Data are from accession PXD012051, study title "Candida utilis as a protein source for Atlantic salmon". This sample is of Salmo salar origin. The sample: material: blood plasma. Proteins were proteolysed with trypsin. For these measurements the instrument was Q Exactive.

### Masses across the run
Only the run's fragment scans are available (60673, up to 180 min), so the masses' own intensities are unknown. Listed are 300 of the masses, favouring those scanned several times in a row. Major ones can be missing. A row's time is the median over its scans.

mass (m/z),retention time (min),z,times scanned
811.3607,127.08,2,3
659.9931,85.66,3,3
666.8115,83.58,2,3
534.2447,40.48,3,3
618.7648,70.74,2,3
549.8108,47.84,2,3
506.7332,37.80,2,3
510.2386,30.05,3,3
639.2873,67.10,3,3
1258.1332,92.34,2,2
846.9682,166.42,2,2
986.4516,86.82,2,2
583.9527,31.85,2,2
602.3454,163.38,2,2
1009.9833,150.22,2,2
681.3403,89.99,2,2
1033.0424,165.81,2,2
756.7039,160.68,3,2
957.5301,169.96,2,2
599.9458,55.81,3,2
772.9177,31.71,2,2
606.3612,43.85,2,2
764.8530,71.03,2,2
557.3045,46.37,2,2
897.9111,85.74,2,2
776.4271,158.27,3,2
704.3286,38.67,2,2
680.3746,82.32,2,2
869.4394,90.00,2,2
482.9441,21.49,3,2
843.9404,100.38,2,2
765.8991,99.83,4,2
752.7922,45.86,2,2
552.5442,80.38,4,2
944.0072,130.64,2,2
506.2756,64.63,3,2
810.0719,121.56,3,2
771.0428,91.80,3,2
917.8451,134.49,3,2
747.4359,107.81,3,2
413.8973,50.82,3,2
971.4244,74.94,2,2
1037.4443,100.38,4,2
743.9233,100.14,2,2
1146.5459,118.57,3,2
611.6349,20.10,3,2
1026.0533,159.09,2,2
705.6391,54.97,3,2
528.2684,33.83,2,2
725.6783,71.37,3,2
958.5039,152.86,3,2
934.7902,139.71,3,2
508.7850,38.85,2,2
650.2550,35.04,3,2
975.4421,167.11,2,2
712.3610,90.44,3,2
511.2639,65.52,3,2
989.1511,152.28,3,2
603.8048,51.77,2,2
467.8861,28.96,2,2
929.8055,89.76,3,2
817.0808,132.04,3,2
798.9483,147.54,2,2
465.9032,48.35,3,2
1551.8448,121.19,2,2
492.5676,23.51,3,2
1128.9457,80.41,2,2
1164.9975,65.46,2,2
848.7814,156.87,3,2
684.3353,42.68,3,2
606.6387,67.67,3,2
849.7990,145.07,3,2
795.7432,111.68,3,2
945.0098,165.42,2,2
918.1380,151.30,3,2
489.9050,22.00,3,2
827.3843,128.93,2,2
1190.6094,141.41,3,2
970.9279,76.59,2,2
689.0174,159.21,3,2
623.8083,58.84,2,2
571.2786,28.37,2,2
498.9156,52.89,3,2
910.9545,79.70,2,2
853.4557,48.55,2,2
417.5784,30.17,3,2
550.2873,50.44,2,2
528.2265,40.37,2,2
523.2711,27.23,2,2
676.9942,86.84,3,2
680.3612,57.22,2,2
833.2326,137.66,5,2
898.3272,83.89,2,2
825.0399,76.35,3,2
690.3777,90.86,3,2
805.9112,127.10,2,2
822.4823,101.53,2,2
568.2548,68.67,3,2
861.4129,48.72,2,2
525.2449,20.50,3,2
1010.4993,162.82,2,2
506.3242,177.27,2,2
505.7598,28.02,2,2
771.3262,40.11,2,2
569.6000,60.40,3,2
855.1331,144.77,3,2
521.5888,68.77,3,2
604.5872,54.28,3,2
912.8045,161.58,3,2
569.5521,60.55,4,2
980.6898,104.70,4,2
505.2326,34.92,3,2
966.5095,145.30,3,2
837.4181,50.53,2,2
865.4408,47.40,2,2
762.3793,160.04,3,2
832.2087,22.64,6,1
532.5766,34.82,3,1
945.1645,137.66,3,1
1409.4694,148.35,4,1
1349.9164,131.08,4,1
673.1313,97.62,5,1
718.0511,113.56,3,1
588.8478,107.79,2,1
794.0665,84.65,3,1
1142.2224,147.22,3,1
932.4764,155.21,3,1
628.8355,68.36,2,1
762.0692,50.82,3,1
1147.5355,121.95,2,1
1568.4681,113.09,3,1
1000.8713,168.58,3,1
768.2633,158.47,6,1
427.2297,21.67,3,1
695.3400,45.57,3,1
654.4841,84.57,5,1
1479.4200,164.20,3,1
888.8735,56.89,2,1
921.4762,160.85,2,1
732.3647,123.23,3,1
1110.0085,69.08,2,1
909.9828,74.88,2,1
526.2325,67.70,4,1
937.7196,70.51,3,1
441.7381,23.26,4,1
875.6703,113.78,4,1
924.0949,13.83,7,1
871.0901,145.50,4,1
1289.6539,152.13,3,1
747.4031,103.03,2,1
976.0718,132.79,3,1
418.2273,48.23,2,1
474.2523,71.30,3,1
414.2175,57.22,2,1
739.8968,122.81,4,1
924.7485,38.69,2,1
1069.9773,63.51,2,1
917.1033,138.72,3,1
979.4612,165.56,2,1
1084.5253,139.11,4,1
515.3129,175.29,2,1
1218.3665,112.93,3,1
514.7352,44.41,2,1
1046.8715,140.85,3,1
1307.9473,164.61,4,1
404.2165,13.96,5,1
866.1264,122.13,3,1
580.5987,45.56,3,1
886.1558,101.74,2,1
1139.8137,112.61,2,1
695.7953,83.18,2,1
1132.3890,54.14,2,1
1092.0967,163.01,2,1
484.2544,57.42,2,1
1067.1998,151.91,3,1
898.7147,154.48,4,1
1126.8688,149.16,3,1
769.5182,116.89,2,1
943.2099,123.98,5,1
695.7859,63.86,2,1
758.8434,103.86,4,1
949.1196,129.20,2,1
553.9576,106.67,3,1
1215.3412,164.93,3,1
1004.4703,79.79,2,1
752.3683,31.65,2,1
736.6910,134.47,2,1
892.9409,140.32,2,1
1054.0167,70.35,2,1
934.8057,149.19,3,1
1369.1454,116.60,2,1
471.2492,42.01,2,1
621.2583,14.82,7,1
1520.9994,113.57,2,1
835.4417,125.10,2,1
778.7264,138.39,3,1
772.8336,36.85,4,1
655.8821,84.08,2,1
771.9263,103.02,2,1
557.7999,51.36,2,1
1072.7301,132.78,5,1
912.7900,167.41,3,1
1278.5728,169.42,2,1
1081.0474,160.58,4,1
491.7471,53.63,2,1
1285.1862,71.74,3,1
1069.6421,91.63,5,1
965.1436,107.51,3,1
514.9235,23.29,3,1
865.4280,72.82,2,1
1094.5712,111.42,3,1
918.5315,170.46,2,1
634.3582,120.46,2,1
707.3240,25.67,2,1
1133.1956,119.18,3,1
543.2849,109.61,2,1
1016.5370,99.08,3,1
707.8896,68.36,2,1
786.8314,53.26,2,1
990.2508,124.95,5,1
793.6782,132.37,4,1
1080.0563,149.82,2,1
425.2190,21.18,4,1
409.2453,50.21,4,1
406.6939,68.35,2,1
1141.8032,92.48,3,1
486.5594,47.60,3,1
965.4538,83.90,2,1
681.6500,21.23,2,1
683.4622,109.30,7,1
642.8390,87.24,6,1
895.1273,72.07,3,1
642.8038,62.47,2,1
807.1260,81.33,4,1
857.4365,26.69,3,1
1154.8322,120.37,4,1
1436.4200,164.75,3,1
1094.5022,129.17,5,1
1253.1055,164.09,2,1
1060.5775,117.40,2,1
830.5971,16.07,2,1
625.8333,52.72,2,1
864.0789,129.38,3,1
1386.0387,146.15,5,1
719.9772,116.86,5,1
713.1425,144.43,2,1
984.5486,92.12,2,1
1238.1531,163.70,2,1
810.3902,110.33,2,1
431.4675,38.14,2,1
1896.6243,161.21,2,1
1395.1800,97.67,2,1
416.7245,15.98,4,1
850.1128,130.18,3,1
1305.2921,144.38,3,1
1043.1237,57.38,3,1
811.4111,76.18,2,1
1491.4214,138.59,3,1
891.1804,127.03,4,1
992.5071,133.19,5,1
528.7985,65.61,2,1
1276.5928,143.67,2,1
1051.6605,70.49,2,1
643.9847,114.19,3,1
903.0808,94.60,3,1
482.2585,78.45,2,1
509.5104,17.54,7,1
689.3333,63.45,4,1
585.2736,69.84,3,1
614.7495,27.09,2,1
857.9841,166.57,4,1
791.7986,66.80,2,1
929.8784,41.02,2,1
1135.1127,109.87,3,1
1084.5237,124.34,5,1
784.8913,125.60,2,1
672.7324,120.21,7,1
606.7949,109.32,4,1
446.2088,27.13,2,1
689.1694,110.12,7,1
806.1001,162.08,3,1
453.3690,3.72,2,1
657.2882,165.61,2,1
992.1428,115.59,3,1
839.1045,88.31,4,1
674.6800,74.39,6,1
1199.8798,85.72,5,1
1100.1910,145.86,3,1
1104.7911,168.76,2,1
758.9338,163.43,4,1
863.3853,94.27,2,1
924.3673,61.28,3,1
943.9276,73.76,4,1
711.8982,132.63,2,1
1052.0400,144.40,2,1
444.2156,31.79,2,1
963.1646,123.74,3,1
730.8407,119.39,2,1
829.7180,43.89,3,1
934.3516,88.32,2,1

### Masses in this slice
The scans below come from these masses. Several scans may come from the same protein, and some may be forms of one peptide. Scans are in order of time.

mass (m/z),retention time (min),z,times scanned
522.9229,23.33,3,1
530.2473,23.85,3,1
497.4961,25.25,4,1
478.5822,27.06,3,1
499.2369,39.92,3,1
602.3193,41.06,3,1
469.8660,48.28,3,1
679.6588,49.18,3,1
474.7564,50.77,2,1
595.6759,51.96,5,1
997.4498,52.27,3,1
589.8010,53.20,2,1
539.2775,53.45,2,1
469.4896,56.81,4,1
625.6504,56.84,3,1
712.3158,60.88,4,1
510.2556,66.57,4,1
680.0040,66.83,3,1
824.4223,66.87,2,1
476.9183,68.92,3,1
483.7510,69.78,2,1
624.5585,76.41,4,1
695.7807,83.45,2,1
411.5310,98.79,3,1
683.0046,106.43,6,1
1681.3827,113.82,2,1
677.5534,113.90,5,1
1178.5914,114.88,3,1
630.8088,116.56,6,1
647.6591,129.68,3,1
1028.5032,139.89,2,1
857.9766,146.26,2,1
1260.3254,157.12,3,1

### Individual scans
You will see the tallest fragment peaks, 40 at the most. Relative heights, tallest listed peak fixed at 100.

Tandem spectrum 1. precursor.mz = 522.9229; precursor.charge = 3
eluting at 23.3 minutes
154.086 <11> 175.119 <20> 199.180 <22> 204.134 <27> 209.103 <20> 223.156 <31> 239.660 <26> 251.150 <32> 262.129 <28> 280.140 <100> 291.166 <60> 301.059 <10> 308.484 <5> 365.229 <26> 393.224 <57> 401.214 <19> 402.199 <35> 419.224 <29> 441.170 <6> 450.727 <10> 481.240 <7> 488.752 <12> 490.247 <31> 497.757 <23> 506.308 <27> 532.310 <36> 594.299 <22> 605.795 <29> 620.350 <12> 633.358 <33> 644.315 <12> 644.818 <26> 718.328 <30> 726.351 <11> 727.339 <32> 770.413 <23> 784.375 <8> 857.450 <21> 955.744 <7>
Possible identities:
1. LGGETDHSHTLQSGK (99%)
Protein: Fetuin B (fetub, A0A1S3KK24)
Annotation:
204.134 y2
291.166 y3
419.224 y4
532.310 y5
633.358 y6
770.413 y7
857.450 y8
497.757 y9^2+
605.795 y11^2+
727.339 y14^2+
401.214 y4-18
402.199 y4-17
488.752 y9-18^2+
718.328 y14-18^2+
441.170 internal-TDHS

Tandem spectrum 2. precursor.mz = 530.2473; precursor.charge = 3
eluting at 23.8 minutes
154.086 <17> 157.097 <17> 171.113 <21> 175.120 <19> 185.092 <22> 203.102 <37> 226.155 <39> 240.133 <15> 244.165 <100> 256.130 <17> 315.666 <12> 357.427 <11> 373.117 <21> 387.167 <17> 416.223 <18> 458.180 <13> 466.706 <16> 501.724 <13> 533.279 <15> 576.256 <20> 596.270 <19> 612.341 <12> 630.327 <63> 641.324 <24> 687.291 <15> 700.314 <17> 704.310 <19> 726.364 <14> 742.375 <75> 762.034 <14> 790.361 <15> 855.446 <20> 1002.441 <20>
Possible identities:
1. VAKQC(cam)PDC(cam)PSAMPK (90%)
Protein: Fetuin B (fetub, A0A1S3KK24)
Annotation:
244.165 y2
533.279 y5
630.327 y6
315.666 y6^2+
790.361 y7
1002.441 y9
501.724 y9^2+
171.113 b2
226.155 y2-18
387.167 y7-17^2+
256.130 internal-PSA
373.117 internal-C(cam)PD

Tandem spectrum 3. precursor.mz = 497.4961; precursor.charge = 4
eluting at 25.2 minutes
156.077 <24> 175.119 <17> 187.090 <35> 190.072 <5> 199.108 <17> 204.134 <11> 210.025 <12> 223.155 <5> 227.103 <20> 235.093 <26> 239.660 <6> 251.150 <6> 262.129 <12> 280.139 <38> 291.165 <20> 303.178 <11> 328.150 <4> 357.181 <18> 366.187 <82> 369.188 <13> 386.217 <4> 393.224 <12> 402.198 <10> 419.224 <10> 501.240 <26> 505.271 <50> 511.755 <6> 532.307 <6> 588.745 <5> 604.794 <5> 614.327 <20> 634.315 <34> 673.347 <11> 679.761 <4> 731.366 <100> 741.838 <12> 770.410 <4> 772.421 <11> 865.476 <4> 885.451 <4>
Against scan 1, the neutral mass is about 420.21 Da heavier. Shared peaks include that scan's y2, y3, y4, y5 and y7.
Possible identities:
1. AAHLLGGETDHS(fo)HTLQSGK (85%)
2. something else (15%)
Protein: Fetuin B (fetub, A0A1S3KK24)
Annotation:
204.134 y2
291.165 y3
419.224 y4
532.307 y5
770.410 y7
885.451 y8
511.755 y9^2+
280.139 b3
393.224 b4
402.198 y4-17
262.129 b3-18

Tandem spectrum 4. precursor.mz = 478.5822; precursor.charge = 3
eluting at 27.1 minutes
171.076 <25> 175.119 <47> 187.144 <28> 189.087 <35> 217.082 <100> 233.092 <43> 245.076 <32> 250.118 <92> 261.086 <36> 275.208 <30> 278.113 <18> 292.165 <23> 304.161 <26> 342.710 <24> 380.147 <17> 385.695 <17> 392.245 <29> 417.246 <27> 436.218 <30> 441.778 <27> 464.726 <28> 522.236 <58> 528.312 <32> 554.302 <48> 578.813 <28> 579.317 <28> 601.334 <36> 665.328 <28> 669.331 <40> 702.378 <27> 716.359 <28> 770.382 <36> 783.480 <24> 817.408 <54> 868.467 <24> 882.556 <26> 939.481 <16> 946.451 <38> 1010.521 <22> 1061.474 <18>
Possible identities:
1. NYNC(cam)VVRPAAAAK (90%)
Protein: Fetuin B (fetub, A0A1S3KK24)
Annotation:
528.312 y6
342.710 y7^2+
783.480 y8
392.245 y8^2+
882.556 y9
441.778 y9^2+
578.813 y11^2+
278.113 b2
261.086 b2-17
250.118 a2
579.317 y11^2+ 13C

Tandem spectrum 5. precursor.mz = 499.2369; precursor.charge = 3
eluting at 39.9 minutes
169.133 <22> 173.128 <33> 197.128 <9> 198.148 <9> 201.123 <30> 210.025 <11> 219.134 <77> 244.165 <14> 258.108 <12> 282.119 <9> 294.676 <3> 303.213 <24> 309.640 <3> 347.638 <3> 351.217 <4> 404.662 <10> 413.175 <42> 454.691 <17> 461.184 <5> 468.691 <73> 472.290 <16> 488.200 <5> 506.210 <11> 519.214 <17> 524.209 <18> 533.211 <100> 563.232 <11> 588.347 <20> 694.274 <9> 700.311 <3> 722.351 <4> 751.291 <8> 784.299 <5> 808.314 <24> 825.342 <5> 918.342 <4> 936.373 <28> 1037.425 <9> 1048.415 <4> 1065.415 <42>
Possible identities:
1. GSHSHGMGGQEIVTV (99%)
Protein: Fetuin B (fetub, A0A1S3KK24)
Annotation:
219.134 y2
282.119 b3
506.210 b5
563.232 b6
694.274 b7
347.638 b7^2+
751.291 b8
808.314 b9
404.662 b9^2+
936.373 b10
468.691 b10^2+
1065.415 b11
533.211 b11^2+
201.123 y2-18
488.200 b5-18
524.209 b11-18^2+
1037.425 a11
258.108 internal-QE

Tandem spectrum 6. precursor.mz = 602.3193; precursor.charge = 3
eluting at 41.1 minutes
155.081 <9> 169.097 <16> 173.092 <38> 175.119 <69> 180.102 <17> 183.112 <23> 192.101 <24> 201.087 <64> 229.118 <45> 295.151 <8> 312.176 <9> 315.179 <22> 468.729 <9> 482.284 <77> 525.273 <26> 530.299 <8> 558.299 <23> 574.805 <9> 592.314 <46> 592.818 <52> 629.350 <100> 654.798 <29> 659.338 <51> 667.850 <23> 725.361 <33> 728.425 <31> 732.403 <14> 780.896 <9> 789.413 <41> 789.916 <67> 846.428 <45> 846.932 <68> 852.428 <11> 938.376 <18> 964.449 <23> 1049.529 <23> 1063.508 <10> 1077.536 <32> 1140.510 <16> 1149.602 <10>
Possible identities:
1. INKDRTEGYVFGLHR (98%)
Protein: Fetuin B (fetub, A0A1S3KK24)
Annotation:
175.119 y1
312.176 y2
482.284 y4
629.350 y5
315.179 y5^2+
728.425 y6
667.850 y11^2+
725.361 y12^2+
789.413 y13^2+
846.428 y14^2+
1077.536 b9
295.151 y2-17
659.338 y11-17^2+
780.896 y13-17^2+
1049.529 a9
789.916 y13^2+ 13C
846.932 y14^2+ 13C

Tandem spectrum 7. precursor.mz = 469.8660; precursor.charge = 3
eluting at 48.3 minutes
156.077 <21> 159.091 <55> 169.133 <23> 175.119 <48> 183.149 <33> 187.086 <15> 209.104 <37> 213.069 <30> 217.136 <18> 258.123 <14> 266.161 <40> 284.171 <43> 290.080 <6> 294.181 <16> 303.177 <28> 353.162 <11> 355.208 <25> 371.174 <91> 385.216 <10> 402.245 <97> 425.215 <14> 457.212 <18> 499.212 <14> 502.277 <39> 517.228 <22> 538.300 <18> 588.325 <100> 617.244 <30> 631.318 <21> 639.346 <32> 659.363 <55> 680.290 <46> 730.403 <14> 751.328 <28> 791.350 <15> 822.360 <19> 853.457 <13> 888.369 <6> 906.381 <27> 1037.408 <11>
Possible identities:
1. C(cam)PLMDC(cam)EFAHK (99%)
Protein: Fetuin B (fetub, A0A1S3KK24)
Annotation:
284.171 y2
355.208 y3
502.277 y4
631.318 y5
791.350 y6
906.381 y7
1037.408 y8
371.174 b3
617.244 b5
266.161 y2-18
888.369 y7-18
353.162 b3-18
457.212 internal-PLMD

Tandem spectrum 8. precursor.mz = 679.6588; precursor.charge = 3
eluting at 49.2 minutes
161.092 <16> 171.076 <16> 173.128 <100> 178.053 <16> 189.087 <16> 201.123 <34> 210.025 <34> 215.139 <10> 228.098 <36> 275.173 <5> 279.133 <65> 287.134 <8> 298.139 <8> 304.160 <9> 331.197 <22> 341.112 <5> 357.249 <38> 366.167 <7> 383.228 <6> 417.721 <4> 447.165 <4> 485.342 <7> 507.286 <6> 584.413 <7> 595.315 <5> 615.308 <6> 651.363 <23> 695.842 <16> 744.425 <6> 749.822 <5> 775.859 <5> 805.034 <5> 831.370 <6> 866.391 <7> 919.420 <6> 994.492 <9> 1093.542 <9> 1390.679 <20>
Possible identities:
1. TVSAQC(cam)PAEVKDEDNFVK (90%)
Protein: Fetuin B (fetub, A0A1S3KK24)
Annotation:
507.286 y4
866.391 y7
994.492 y8
1093.542 y9
1390.679 y12
695.842 y12^2+
775.859 y13^2+
201.123 b2
831.370 y14-17^2+
173.128 a2
287.134 internal-SAQ
298.139 internal-PAE
447.165 internal-SAQC(cam)

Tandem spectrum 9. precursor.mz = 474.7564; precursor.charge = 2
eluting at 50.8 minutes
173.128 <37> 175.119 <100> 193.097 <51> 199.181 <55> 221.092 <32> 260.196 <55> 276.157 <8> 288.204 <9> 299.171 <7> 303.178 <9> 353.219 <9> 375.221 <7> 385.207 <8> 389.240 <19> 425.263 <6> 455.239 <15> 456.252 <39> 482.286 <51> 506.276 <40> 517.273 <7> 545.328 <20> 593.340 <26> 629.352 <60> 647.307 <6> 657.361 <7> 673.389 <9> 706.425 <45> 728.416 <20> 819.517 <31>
Against scan 6, this peptide measures about 856.44 Da lighter. Recurring here: scan 6's y1, y4, y5 and y6. Moved by the same mass: that scan's b9 to 221.092 (b2 here).
Possible identities:
1. GYVFGLHR (99%)
Protein: Fetuin B (fetub, A0A1S3KK24)
Annotation:
175.119 y1
425.263 y3
482.286 y4
629.352 y5
728.416 y6
221.092 b2
193.097 a2
455.239 internal-FGLH

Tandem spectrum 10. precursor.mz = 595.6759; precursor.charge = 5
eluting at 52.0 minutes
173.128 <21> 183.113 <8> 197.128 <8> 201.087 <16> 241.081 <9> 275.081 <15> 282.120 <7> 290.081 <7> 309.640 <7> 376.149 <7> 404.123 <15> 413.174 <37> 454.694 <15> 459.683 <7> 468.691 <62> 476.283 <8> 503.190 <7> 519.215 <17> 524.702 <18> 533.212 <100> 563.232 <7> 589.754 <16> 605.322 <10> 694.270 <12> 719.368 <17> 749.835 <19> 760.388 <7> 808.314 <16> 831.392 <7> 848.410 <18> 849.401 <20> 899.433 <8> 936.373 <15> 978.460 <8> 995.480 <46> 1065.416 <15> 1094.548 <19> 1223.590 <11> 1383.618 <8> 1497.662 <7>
Relative to scan 5, this peptide measures about 1478.65 Da heavier. Shared peaks include scan 5's b3, b6, b7, b9, b10, b10^2+, b11 and b11^2+.
Possible identities:
1. GSHSHGMGGQEIVTVNC(cam)EVFENENSKK (99%)
Protein: Fetuin B (fetub, A0A1S3KK24)
Annotation:
476.283 y4
605.322 y5
719.368 y6
848.410 y7
995.480 y8
1094.548 y9
1223.590 y10
1383.618 y11
1497.662 y12
849.401 y14^2+
282.120 b3
563.232 b6
694.270 b7
376.149 b8^2+
808.314 b9
936.373 b10
468.691 b10^2+
1065.416 b11
533.212 b11^2+
589.754 b12^2+
831.392 y7-17
978.460 y8-17
459.683 b10-18^2+
524.702 b11-17^2+
275.081 internal-NC(cam)
290.081 internal-C(cam)E
404.123 internal-NC(cam)E
503.190 internal-VNC(cam)E

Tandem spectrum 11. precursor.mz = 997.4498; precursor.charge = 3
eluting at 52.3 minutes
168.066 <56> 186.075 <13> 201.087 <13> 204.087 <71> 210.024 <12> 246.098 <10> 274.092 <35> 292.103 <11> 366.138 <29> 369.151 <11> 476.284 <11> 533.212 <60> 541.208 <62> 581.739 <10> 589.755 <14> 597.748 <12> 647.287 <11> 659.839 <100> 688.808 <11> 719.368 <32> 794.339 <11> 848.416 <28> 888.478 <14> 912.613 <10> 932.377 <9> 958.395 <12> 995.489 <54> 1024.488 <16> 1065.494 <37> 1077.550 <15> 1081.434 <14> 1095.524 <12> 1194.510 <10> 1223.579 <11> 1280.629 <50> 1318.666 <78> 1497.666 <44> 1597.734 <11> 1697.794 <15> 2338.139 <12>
Compared with scan 10, the neutral mass is about 15.98 Da heavier. Shared peaks include scan 10's y4, y6, y7, y8, y10 and y12. Shifted by that mass, divided by the ion's charge: that scan's b11^2+ to 541.208, b12^2+ to 597.748.
Possible identities:
1. GSHSHGM(ox)GGQEIVTVNC(cam)EVFENENSKK (90%)
Protein: Fetuin B (fetub, A0A1S3KK24)
Annotation:
476.284 y4
719.368 y6
848.416 y7
995.489 y8
1223.579 y10
1497.666 y12
1697.794 y14
369.151 b4
541.208 b11^2+
1194.510 b12
597.748 b12^2+
647.287 b13^2+
688.808 b14-18^2+

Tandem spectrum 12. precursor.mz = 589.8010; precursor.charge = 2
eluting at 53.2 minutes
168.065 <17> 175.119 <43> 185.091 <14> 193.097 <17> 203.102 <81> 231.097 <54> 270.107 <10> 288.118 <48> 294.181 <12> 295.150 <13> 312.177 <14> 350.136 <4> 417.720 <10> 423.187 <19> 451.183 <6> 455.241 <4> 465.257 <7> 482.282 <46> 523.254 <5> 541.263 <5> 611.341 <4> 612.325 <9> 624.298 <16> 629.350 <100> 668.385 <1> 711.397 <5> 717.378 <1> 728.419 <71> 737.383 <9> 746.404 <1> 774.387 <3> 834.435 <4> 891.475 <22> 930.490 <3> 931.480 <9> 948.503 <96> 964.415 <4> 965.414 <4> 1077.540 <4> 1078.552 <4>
Relative to scan 9, this peptide measures about 230.09 Da heavier. Recurring here: scan 9's y1, y4, y5 and y6. Moved by the same mass: that scan's b2 to 451.183 (b4 here).
Possible identities:
1. TEGYVFGLHR (99%)
Protein: Fetuin B (fetub, A0A1S3KK24)
Annotation:
175.119 y1
312.177 y2
482.282 y4
629.350 y5
728.419 y6
891.475 y7
948.503 y8
1077.540 y9
231.097 b2
288.118 b3
451.183 b4
295.150 y2-17
465.257 y4-17
612.325 y5-17
711.397 y6-17
931.480 y8-17
270.107 b3-18
203.102 a2
423.187 a4
350.136 internal-EGY
455.241 internal-FGLH
1078.552 y9 13C

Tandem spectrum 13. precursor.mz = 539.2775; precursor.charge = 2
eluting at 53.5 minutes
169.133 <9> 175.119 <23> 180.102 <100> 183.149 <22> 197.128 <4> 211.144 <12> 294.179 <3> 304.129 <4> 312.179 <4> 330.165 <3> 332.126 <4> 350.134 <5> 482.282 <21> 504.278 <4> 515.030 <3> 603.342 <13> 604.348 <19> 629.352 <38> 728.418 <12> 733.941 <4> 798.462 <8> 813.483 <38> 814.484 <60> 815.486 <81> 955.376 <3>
Against scan 12, the neutral mass is about 101.05 Da lighter. Shared peaks include that scan's y1, y2, y4, y5 and y6. Shifted by that mass: that scan's b4 to 350.134 (b3 here).
Possible identities:
1. EGYVFGLHR (99%)
Protein: Fetuin B (fetub, A0A1S3KK24)
Annotation:
175.119 y1
312.179 y2
482.282 y4
629.352 y5
728.418 y6
350.134 b3
332.126 b3-18

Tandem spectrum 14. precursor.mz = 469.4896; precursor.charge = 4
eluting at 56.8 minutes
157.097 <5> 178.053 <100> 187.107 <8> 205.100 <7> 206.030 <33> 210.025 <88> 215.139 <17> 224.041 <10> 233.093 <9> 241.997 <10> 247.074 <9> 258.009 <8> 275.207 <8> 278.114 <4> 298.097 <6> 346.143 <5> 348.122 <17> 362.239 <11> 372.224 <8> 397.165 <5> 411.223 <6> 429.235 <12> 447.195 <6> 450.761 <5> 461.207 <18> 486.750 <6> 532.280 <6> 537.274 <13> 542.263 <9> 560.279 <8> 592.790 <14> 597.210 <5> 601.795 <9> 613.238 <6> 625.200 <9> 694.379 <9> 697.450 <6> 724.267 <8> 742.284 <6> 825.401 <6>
Possible identities:
1. LTMDVLETDC(cam)HVVSKK (99%)
Protein: Fetuin B (fetub, A0A1S3KK24)
Annotation:
275.207 y2
362.239 y3
429.235 y7^2+
486.750 y8^2+
537.274 y9^2+
601.795 y10^2+
215.139 b2
461.207 b4
560.279 b5
592.790 y10-18^2+
542.263 b5-18
532.280 a5
346.143 internal-MDV
348.122 internal-TMD
397.165 internal-C(cam)HV

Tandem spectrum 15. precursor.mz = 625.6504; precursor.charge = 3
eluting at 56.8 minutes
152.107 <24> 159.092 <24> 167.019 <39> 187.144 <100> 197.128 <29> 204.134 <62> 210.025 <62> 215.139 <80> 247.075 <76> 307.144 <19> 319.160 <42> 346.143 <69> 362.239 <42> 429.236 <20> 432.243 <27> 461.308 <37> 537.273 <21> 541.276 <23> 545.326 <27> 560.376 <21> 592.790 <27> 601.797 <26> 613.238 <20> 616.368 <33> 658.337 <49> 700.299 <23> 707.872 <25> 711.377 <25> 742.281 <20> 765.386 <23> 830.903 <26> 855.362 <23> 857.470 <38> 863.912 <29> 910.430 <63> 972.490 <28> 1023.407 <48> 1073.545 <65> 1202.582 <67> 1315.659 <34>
Same neutral mass as scan 14, in a different charge state and at about the same time. The peaks in common include scan 14's b2, y3, y7^2+, y9^2+ and y10^2+.
Possible identities:
1. LTMDVLETDC(cam)HVVSKK (99%)
Protein: Fetuin B (fetub, A0A1S3KK24)
Annotation:
362.239 y3
461.308 y4
560.376 y5
857.470 y7
429.236 y7^2+
972.490 y8
1073.545 y9
537.273 y9^2+
1202.582 y10
601.797 y10^2+
1315.659 y11
658.337 y11^2+
707.872 y12^2+
765.386 y13^2+
830.903 y14^2+
215.139 b2
592.790 y10-18^2+
197.128 b2-18
187.144 a2
247.075 internal-MD
346.143 internal-MDV

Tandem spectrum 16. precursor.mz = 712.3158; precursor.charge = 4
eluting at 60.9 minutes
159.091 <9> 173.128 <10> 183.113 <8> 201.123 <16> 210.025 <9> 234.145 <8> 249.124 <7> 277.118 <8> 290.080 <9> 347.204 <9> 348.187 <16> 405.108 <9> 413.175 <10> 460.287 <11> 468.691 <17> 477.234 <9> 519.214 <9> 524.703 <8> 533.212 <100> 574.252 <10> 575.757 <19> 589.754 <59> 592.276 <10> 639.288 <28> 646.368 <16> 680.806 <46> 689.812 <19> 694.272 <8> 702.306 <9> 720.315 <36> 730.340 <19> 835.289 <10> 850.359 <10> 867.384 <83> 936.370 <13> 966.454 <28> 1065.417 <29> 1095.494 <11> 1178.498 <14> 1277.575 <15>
Compared with scan 10, this peptide measures about 128.11 Da lighter. Recurring here: that scan's b7, b10, b10^2+, b11, b11^2+ and b12^2+. Moved by the same mass: scan 10's y7 to 720.315 (y6 here), y8 to 867.384 (y7 here), y9 to 966.454 (y8 here), y10 to 1095.494 (y9 here).
Possible identities:
1. GSHSHGMGGQEIVTVNC(cam)EVFENENSK (99%)
Protein: Fetuin B (fetub, A0A1S3KK24)
Annotation:
234.145 y2
348.187 y3
477.234 y4
720.315 y6
867.384 y7
966.454 y8
1095.494 y9
694.272 b7
936.370 b10
468.691 b10^2+
1065.417 b11
533.212 b11^2+
1178.498 b12
589.754 b12^2+
1277.575 b13
639.288 b13^2+
689.812 b14^2+
574.252 y5-17
702.306 y6-18
850.359 y7-17
524.703 b11-17^2+
680.806 b14-18^2+
730.340 b15-18^2+
173.128 internal-VT-28
183.113 internal-VT-18
201.123 internal-VT
249.124 internal-FE-28
277.118 internal-FE
290.080 internal-C(cam)E

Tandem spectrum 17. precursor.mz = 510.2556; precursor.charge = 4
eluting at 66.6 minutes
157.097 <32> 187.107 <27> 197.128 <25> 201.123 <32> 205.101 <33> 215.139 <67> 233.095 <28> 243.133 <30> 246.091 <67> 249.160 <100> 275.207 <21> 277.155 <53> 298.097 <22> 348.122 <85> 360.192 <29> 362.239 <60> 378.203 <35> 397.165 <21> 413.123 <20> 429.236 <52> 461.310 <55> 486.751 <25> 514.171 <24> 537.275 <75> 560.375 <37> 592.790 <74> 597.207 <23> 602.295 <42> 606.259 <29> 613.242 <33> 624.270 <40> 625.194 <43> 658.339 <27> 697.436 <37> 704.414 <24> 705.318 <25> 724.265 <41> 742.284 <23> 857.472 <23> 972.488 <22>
Relative to scan 15, this peptide measures about 163.06 Da heavier. Shared peaks include scan 15's y3, y4, y5, y7, y7^2+, y8, y9^2+ and y11^2+. Shifted by that mass: that scan's b2 to 378.203 (b3 here).
Possible identities:
1. YLTMDVLETDC(cam)HVVSKK (99%)
Protein: Fetuin B (fetub, A0A1S3KK24)
Annotation:
275.207 y2
362.239 y3
461.310 y4
560.375 y5
697.436 y6
857.472 y7
429.236 y7^2+
972.488 y8
486.751 y8^2+
537.275 y9^2+
658.339 y11^2+
277.155 b2
378.203 b3
624.270 b5
592.790 y10-18^2+
360.192 b3-18
606.259 b5-18
705.318 b6-18
249.160 a2
187.107 internal-VS
197.128 internal-LT-18
205.101 internal-TM-28
215.139 internal-LT
233.095 internal-TM
243.133 internal-LE
298.097 internal-C(cam)H
348.122 internal-TMD
397.165 internal-C(cam)HV
413.123 internal-DC(cam)H
514.171 internal-TDC(cam)H

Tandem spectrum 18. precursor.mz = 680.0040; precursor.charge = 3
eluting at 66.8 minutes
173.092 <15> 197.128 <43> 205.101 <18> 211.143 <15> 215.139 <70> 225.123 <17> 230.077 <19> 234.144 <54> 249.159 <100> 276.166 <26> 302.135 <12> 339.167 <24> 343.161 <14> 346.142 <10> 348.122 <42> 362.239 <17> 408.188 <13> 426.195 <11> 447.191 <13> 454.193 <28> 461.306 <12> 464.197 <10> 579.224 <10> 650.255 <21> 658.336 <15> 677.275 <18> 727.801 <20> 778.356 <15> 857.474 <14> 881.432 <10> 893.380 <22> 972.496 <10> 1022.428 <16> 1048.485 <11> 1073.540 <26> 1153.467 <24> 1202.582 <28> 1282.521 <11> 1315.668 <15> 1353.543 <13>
The same neutral mass as scan 17, in a different charge state and at about the same time. The peaks in common include that scan's y3, y4, y7, y8 and y11^2+.
Possible identities:
1. YLTMDVLETDC(cam)HVVSKK (98%)
Protein: Fetuin B (fetub, A0A1S3KK24)
Annotation:
362.239 y3
461.306 y4
857.474 y7
972.496 y8
1073.540 y9
1202.582 y10
1315.668 y11
658.336 y11^2+
881.432 y15^2+
249.159 a2
346.142 internal-MDV
348.122 internal-TMD
447.191 internal-TMDV

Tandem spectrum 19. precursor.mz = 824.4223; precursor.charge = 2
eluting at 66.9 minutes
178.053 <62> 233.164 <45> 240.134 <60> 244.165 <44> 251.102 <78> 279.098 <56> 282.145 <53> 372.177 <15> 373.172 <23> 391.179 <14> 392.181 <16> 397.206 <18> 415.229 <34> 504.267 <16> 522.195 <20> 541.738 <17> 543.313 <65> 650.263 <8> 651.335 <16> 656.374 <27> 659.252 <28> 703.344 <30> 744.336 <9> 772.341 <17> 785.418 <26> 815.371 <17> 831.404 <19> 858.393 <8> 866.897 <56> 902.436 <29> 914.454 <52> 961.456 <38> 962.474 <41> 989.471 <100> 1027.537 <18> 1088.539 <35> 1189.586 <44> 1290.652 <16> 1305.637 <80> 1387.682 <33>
Possible identities:
1. LFPTTVSAQC(cam)PAEVK (99%)
Protein: Fetuin B (fetub, A0A1S3KK24)
Annotation:
543.313 y5
703.344 y6
831.404 y7
902.436 y8
989.471 y9
1088.539 y10
1189.586 y11
1387.682 y13
233.164 a2
397.206 internal-PAEV

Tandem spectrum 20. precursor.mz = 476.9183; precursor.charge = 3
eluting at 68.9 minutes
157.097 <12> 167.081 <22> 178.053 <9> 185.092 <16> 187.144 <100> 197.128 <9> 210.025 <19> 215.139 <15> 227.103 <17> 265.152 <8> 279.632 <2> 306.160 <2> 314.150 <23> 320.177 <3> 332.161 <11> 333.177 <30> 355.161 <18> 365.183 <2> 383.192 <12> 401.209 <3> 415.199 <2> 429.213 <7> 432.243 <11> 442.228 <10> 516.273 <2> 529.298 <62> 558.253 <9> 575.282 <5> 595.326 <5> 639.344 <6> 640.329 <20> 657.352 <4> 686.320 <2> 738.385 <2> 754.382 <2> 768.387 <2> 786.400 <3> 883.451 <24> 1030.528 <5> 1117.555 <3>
Possible identities:
1. TLPSFPEQPVGEK (99%)
Protein: Fetuin B (fetub, A0A1S3KK24)
Annotation:
333.177 y3
432.243 y4
529.298 y5
265.152 y5^2+
657.352 y6
786.400 y7
883.451 y8
442.228 y8^2+
1030.528 y9
1117.555 y10
215.139 b2
639.344 y6-18
640.329 y6-17
320.177 y6-18^2+
768.387 y7-18
197.128 b2-18
754.382 b7-18
187.144 a2
157.097 internal-VG
167.081 internal-PS-18
185.092 internal-PS
227.103 internal-PE
314.150 internal-PSF-18
332.161 internal-PSF
355.161 internal-PEQ
383.192 internal-PVGE
429.213 internal-PSFP
558.253 internal-PSFPE

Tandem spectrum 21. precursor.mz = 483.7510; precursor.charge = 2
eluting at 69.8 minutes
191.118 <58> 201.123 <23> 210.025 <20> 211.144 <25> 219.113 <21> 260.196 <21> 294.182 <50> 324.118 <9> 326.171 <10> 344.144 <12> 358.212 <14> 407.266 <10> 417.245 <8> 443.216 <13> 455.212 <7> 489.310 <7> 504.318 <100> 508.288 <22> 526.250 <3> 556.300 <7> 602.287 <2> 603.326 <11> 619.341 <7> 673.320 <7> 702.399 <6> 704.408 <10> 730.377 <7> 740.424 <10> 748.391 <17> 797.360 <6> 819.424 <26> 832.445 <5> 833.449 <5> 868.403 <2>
Possible identities:
1. FAEDPLFK (99%)
Protein: Fetuin B (fetub, A0A1S3KK24)
Annotation:
294.182 y2
407.266 y3
504.318 y4
619.341 y5
748.391 y6
819.424 y7
219.113 b2
673.320 b6
730.377 y6-18
191.118 a2
211.144 internal-PL
326.171 internal-DPL
358.212 internal-PLF
455.212 internal-EDPL

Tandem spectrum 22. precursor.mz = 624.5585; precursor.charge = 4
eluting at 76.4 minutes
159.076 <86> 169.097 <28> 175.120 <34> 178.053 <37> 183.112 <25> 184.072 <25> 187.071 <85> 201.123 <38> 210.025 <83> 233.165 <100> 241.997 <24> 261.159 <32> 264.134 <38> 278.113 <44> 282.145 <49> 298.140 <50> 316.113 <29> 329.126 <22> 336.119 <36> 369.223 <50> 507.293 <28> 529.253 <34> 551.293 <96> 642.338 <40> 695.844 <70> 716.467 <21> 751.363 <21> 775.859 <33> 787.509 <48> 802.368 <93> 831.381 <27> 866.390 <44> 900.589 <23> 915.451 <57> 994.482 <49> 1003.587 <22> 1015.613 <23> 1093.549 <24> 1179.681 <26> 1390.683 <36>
Against scan 8, this peptide measures about 458.25 Da heavier. Shared peaks include that scan's y4, y7, y8, y9, y12, y12^2+ and y13^2+.
Possible identities:
1. LFPTTVSAQC(cam)PAEVKDEDNFVK (90%)
Protein: Fetuin B (fetub, A0A1S3KK24)
Annotation:
507.293 y4
751.363 y6
866.390 y7
994.482 y8
1093.549 y9
1390.683 y12
695.844 y12^2+
775.859 y13^2+
261.159 b2
831.381 y14-17^2+
233.165 a2
298.140 internal-PAE
329.126 internal-C(cam)PA

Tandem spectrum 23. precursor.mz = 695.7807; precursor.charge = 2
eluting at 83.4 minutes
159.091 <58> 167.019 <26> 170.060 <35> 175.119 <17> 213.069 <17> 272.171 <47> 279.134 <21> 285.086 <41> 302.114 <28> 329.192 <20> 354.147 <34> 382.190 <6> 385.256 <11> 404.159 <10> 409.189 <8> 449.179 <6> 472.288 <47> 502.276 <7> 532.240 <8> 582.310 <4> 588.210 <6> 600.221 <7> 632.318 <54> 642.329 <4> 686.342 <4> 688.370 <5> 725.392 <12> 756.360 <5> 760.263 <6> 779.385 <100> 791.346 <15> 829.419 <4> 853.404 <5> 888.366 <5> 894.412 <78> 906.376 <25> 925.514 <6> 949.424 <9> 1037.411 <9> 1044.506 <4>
Possible identities:
1. C(pyrocam)PLMDC(cam)EFAHK (40%)
2. something else (60%)
Protein: Fetuin B (fetub, A0A1S3KK24), if the peptide is right
Annotation:
502.276 y4
791.346 y6
906.376 y7
1037.411 y8
354.147 b3
600.221 b5
888.366 y7-18
213.069 a2

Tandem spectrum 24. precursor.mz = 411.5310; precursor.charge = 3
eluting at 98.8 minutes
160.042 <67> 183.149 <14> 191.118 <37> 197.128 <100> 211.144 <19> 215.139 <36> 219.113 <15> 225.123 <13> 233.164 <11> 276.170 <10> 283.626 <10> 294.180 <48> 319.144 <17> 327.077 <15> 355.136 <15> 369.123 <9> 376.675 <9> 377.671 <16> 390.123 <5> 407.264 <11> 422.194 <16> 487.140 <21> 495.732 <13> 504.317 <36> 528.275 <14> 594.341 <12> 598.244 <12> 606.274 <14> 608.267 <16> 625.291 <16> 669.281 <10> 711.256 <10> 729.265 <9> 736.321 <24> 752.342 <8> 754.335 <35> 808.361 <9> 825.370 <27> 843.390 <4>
Compared with scan 21, the neutral mass is about 266.08 Da heavier. Shared peaks include scan 21's y2, y3 and y4.
Possible identities:
1. ELFAEDPLFK and an aluminium ion in place of three protons (+23.958 Da), position not fixed by the fragments (90%)
Protein: Fetuin B (fetub, A0A1S3KK24)
Annotation:
294.180 y2
407.264 y3
504.317 y4
843.390 y7
422.194 y7^2+
495.732 y8^2+
729.265 b6
276.170 y2-18
754.335 y6-18
377.671 y6-18^2+
825.370 y7-18
225.123 b2-18
711.256 b6-18
215.139 a2
487.140 internal-FAE(al)D

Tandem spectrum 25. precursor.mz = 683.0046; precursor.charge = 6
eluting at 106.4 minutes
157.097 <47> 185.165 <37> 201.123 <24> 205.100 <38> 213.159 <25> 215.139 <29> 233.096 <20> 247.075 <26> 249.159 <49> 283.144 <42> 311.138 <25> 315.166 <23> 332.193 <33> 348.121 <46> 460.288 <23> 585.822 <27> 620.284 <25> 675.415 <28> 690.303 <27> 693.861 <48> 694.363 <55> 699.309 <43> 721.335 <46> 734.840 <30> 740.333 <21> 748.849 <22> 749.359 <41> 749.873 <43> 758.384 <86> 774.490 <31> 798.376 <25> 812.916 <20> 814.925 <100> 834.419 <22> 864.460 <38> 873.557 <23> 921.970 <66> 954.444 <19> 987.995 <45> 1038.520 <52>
Possible identities:
1. LSNVNQMEHGETGVVFYLTMDVLETDC(cam)HVVSKKNAK (90%)
Protein: Fetuin B (fetub, A0A1S3KK24)
Annotation:
332.193 y3
460.288 y4
675.415 y6
774.490 y7
873.557 y8
585.822 y10^2+
693.861 y12^2+
758.384 y13^2+
814.925 y14^2+
864.460 y15^2+
921.970 y16^2+
201.123 b2
315.166 b3
699.309 b13^2+
748.849 b14^2+
798.376 b15^2+
749.873 y13-17^2+
690.303 b13-18^2+
740.333 b14-17^2+
157.097 internal-GV
185.165 internal-VL-28
205.100 internal-TM-28
213.159 internal-VL
215.139 internal-LT
233.096 internal-TM
247.075 internal-MD
283.144 internal-FY-28
311.138 internal-FY
348.121 internal-TMD
694.363 y12^2+ 13C

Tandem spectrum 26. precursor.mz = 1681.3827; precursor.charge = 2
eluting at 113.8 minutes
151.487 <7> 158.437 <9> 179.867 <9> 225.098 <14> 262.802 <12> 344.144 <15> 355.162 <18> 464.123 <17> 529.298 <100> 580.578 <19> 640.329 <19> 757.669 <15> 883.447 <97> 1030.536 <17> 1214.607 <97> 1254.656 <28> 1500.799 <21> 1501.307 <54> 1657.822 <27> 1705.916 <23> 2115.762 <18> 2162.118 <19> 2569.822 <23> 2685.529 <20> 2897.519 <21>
Against scan 20, this peptide measures about 1933.02 Da heavier. Recurring here: scan 20's y5, y8 and y9.
Possible identities:
1. SHHPPQGTVTVLPALGLPMTLPSFPEQPVGEK (90%)
Protein: Fetuin B (fetub, A0A1S3KK24)
Annotation:
529.298 y5
883.447 y8
1030.536 y9
1214.607 y11
1500.799 y29^2+
225.098 b2
1254.656 b12
1705.916 b17
640.329 y6-17
344.144 b3-18
355.162 internal-PEQ
1501.307 y29^2+ 13C

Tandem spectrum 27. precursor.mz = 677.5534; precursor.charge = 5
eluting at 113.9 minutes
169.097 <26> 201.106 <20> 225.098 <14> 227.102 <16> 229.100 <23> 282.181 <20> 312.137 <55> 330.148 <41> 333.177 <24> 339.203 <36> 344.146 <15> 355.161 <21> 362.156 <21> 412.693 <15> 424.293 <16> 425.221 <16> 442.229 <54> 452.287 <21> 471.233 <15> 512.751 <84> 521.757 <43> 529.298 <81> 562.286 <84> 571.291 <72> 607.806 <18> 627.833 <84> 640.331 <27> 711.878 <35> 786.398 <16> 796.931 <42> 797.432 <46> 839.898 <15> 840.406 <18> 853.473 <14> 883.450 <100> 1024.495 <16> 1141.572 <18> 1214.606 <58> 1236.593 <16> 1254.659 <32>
Possible identities: no peptide assigned

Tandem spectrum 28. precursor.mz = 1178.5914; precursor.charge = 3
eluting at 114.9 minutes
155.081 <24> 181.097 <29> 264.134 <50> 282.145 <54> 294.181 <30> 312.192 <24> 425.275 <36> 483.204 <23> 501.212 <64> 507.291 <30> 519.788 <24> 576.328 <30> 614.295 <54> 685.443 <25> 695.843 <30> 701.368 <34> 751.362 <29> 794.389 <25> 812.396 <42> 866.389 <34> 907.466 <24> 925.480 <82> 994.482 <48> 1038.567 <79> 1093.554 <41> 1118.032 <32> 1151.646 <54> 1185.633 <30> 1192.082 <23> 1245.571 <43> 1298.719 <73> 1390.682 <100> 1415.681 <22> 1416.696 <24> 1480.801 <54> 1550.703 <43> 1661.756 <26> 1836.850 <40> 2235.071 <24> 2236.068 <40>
Possible identities:
1. IPGMSQPTILLFPTTVSAQC(cam)PAEVKDEDNFVK isolated at M+1 (90%)
Protein: Fetuin B (fetub, A0A1S3KK24)
Annotation:
507.291 y4
751.362 y6
866.389 y7
994.482 y8
1093.554 y9
1390.682 y12
695.843 y12^2+
1550.703 y13
1836.850 y16
2235.071 y20
1118.032 y20^2+
614.295 b6
812.396 b8
925.480 b9
1038.567 b10
1151.646 b11
1298.719 b12
1661.756 y14-17
794.389 b8-18
907.466 b9-18
155.081 internal-PG
294.181 internal-PTI-18
312.192 internal-PTI
425.275 internal-PTIL
501.212 internal-PGMSQ
2236.068 y20 13C

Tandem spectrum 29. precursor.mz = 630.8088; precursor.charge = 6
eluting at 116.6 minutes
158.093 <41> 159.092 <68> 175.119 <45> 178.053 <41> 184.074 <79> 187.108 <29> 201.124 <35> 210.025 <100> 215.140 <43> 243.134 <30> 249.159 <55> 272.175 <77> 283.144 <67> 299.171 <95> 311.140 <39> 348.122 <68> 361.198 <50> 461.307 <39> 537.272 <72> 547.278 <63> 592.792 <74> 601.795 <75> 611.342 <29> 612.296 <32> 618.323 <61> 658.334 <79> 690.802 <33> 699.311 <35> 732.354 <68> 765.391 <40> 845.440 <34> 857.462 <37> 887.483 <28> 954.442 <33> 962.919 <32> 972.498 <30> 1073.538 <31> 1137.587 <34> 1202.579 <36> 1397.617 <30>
Compared with scan 25, the neutral mass is about 313.17 Da lighter. Recurring here: scan 25's b2 and b13^2+. Shifted by that mass, divided by the ion's charge: that scan's y7 to 461.307 (y4 here), y12^2+ to 537.272 (y9^2+ here), y13^2+ to 601.795 (y10^2+ here), y14^2+ to 658.334 (y11^2+ here), y16^2+ to 765.391 (y13^2+ here).
Possible identities:
1. LSNVNQMEHGETGVVFYLTMDVLETDC(cam)HVVSKK (90%)
Protein: Fetuin B (fetub, A0A1S3KK24)
Annotation:
461.307 y4
857.462 y7
972.498 y8
1073.538 y9
537.272 y9^2+
1202.579 y10
601.795 y10^2+
658.334 y11^2+
765.391 y13^2+
201.124 b2
1397.617 b13
699.311 b13^2+
272.175 y5-17^2+
592.792 y10-18^2+
690.802 b13-17^2+
348.122 internal-TMD

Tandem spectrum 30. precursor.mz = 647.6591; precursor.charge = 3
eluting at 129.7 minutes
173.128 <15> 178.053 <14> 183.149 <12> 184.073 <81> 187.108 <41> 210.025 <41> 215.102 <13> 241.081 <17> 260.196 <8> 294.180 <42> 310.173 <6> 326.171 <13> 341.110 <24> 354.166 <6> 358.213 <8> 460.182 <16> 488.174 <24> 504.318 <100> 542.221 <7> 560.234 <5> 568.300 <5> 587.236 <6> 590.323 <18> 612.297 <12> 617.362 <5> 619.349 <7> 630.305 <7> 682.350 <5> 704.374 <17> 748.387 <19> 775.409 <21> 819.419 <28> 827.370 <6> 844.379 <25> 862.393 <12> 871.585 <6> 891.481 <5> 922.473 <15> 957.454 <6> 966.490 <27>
Relative to scan 21, this peptide measures about 974.47 Da heavier. The peaks in common include scan 21's y2, y4, y5, y6 and y7.
Possible identities:
1. EDNFVKELFAEDPLFK (90%)
Protein: Fetuin B (fetub, A0A1S3KK24)
Annotation:
294.180 y2
504.318 y4
619.349 y5
310.173 y5^2+
748.387 y6
819.419 y7
966.490 y8
862.393 b7
341.110 b3-18
488.174 b4-18
844.379 b7-18
326.171 internal-DPL
358.213 internal-PLF

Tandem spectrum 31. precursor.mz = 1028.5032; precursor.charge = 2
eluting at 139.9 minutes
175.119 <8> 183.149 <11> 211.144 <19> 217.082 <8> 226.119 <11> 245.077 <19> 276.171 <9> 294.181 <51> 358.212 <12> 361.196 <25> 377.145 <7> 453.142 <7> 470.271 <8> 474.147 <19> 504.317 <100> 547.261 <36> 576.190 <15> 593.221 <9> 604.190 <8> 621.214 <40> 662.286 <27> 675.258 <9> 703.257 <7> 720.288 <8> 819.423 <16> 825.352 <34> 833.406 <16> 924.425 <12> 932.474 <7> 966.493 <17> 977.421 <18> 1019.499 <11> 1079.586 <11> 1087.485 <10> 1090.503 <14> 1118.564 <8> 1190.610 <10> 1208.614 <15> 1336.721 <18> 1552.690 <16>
Against scan 30, the neutral mass is about 115.04 Da heavier. Shared peaks include scan 30's y2, y4, y7 and y8. Shifted by that mass: scan 30's b7 to 977.421 (b8 here).
Possible identities:
1. DEDNFVKELFAEDPLFK (99%)
Protein: Fetuin B (fetub, A0A1S3KK24)
Annotation:
294.181 y2
504.317 y4
819.423 y7
966.493 y8
1079.586 y9
1208.614 y10
1336.721 y11
245.077 b2
474.147 b4
621.214 b5
720.288 b6
977.421 b8
1090.503 b9
1552.690 b13
276.171 y2-18
1190.610 y10-18
604.190 b5-17
703.257 b6-17
217.082 a2
593.221 a5
1019.499 prec-18^2+
183.149 internal-PL-28
211.144 internal-PL
358.212 internal-PLF
377.145 internal-DNF

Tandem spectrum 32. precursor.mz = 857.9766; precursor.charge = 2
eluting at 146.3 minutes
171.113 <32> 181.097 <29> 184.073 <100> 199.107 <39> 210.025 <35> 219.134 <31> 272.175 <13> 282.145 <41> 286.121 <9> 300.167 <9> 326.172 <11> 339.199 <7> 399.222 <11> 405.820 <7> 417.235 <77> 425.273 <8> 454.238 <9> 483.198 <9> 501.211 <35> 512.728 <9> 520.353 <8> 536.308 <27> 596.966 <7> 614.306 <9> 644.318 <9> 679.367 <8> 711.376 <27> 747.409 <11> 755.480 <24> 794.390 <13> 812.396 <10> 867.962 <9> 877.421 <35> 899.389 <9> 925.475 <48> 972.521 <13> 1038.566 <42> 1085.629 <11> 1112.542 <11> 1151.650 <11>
Possible identities:
1. IPGMSQPTILLFPTTV (90%)
Protein: Fetuin B (fetub, A0A1S3KK24)
Annotation:
219.134 y2
417.235 y4
812.396 b8
925.475 b9
1038.566 b10
1151.650 b11
399.222 y4-18
794.390 b8-18
286.121 internal-PGM
425.273 internal-PTIL
501.211 internal-PGMSQ

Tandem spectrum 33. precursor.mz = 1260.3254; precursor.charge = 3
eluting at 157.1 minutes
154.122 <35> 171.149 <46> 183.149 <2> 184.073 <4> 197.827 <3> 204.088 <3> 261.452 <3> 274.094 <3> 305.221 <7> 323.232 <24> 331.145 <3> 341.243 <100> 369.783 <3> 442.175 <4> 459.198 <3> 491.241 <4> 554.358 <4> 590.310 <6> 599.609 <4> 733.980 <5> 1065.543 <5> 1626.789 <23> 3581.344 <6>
Possible identities: unknown

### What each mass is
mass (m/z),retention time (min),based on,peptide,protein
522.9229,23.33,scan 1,LGGETDHSHTLQSGK,fetub
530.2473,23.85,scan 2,VAKQC(cam)PDC(cam)PSAMPK,fetub
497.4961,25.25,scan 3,AAHLLGGETDHS(fo)HTLQSGK,fetub
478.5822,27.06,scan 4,NYNC(cam)VVRPAAAAK,fetub
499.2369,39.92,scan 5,GSHSHGMGGQEIVTV,fetub
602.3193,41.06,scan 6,INKDRTEGYVFGLHR,fetub
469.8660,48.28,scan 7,C(cam)PLMDC(cam)EFAHK,fetub
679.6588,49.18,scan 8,TVSAQC(cam)PAEVKDEDNFVK,fetub
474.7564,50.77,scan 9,GYVFGLHR,fetub
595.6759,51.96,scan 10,GSHSHGMGGQEIVTVNC(cam)EVFENENSKK,fetub
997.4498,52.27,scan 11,GSHSHGM(ox)GGQEIVTVNC(cam)EVFENENSKK,fetub
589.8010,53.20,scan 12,TEGYVFGLHR,fetub
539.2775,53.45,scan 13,EGYVFGLHR,fetub
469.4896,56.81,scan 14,LTMDVLETDC(cam)HVVSKK,fetub
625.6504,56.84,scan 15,LTMDVLETDC(cam)HVVSKK,fetub
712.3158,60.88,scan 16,GSHSHGMGGQEIVTVNC(cam)EVFENENSK,fetub
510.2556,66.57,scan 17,YLTMDVLETDC(cam)HVVSKK,fetub
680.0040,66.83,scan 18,YLTMDVLETDC(cam)HVVSKK,fetub
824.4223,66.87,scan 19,LFPTTVSAQC(cam)PAEVK,fetub
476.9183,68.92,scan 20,TLPSFPEQPVGEK,fetub
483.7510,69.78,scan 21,FAEDPLFK,fetub
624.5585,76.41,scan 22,LFPTTVSAQC(cam)PAEVKDEDNFVK,fetub
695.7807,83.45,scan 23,C(pyrocam)PLMDC(cam)EFAHK (only a guess),"fetub, if the peptide is right"
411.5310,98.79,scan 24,"ELFAEDPLFK, carrying an aluminium ion in place of three protons (+23.958 Da) at an undetermined site",fetub
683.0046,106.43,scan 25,LSNVNQMEHGETGVVFYLTMDVLETDC(cam)HVVSKKNAK,fetub
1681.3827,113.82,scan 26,SHHPPQGTVTVLPALGLPMTLPSFPEQPVGEK,fetub
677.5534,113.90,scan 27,unassigned,-
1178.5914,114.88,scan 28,IPGMSQPTILLFPTTVSAQC(cam)PAEVKDEDNFVK isolated at M+1,fetub
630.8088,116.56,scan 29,LSNVNQMEHGETGVVFYLTMDVLETDC(cam)HVVSKK,fetub
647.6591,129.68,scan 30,EDNFVKELFAEDPLFK,fetub
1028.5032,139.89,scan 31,DEDNFVKELFAEDPLFK,fetub
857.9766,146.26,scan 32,IPGMSQPTILLFPTTV,fetub
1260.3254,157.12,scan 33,unassigned,-

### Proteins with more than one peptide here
- Scans 1, 2, 3, 4, 5, 6, 7, 8, 9, 10, 11, 12, 13, 14, 15, 16, 17, 18, 19, 20, 21, 22, 24, 25, 26, 28, 29, 30, 31 and 32: 27 peptides of Fetuin B (fetub, A0A1S3KK24). These scans cover residues 45-95, 128-154, 221-231, 236-262, 265-283, 428-459 and 471-512 of its 515 residues. Scan 23 may belong here too.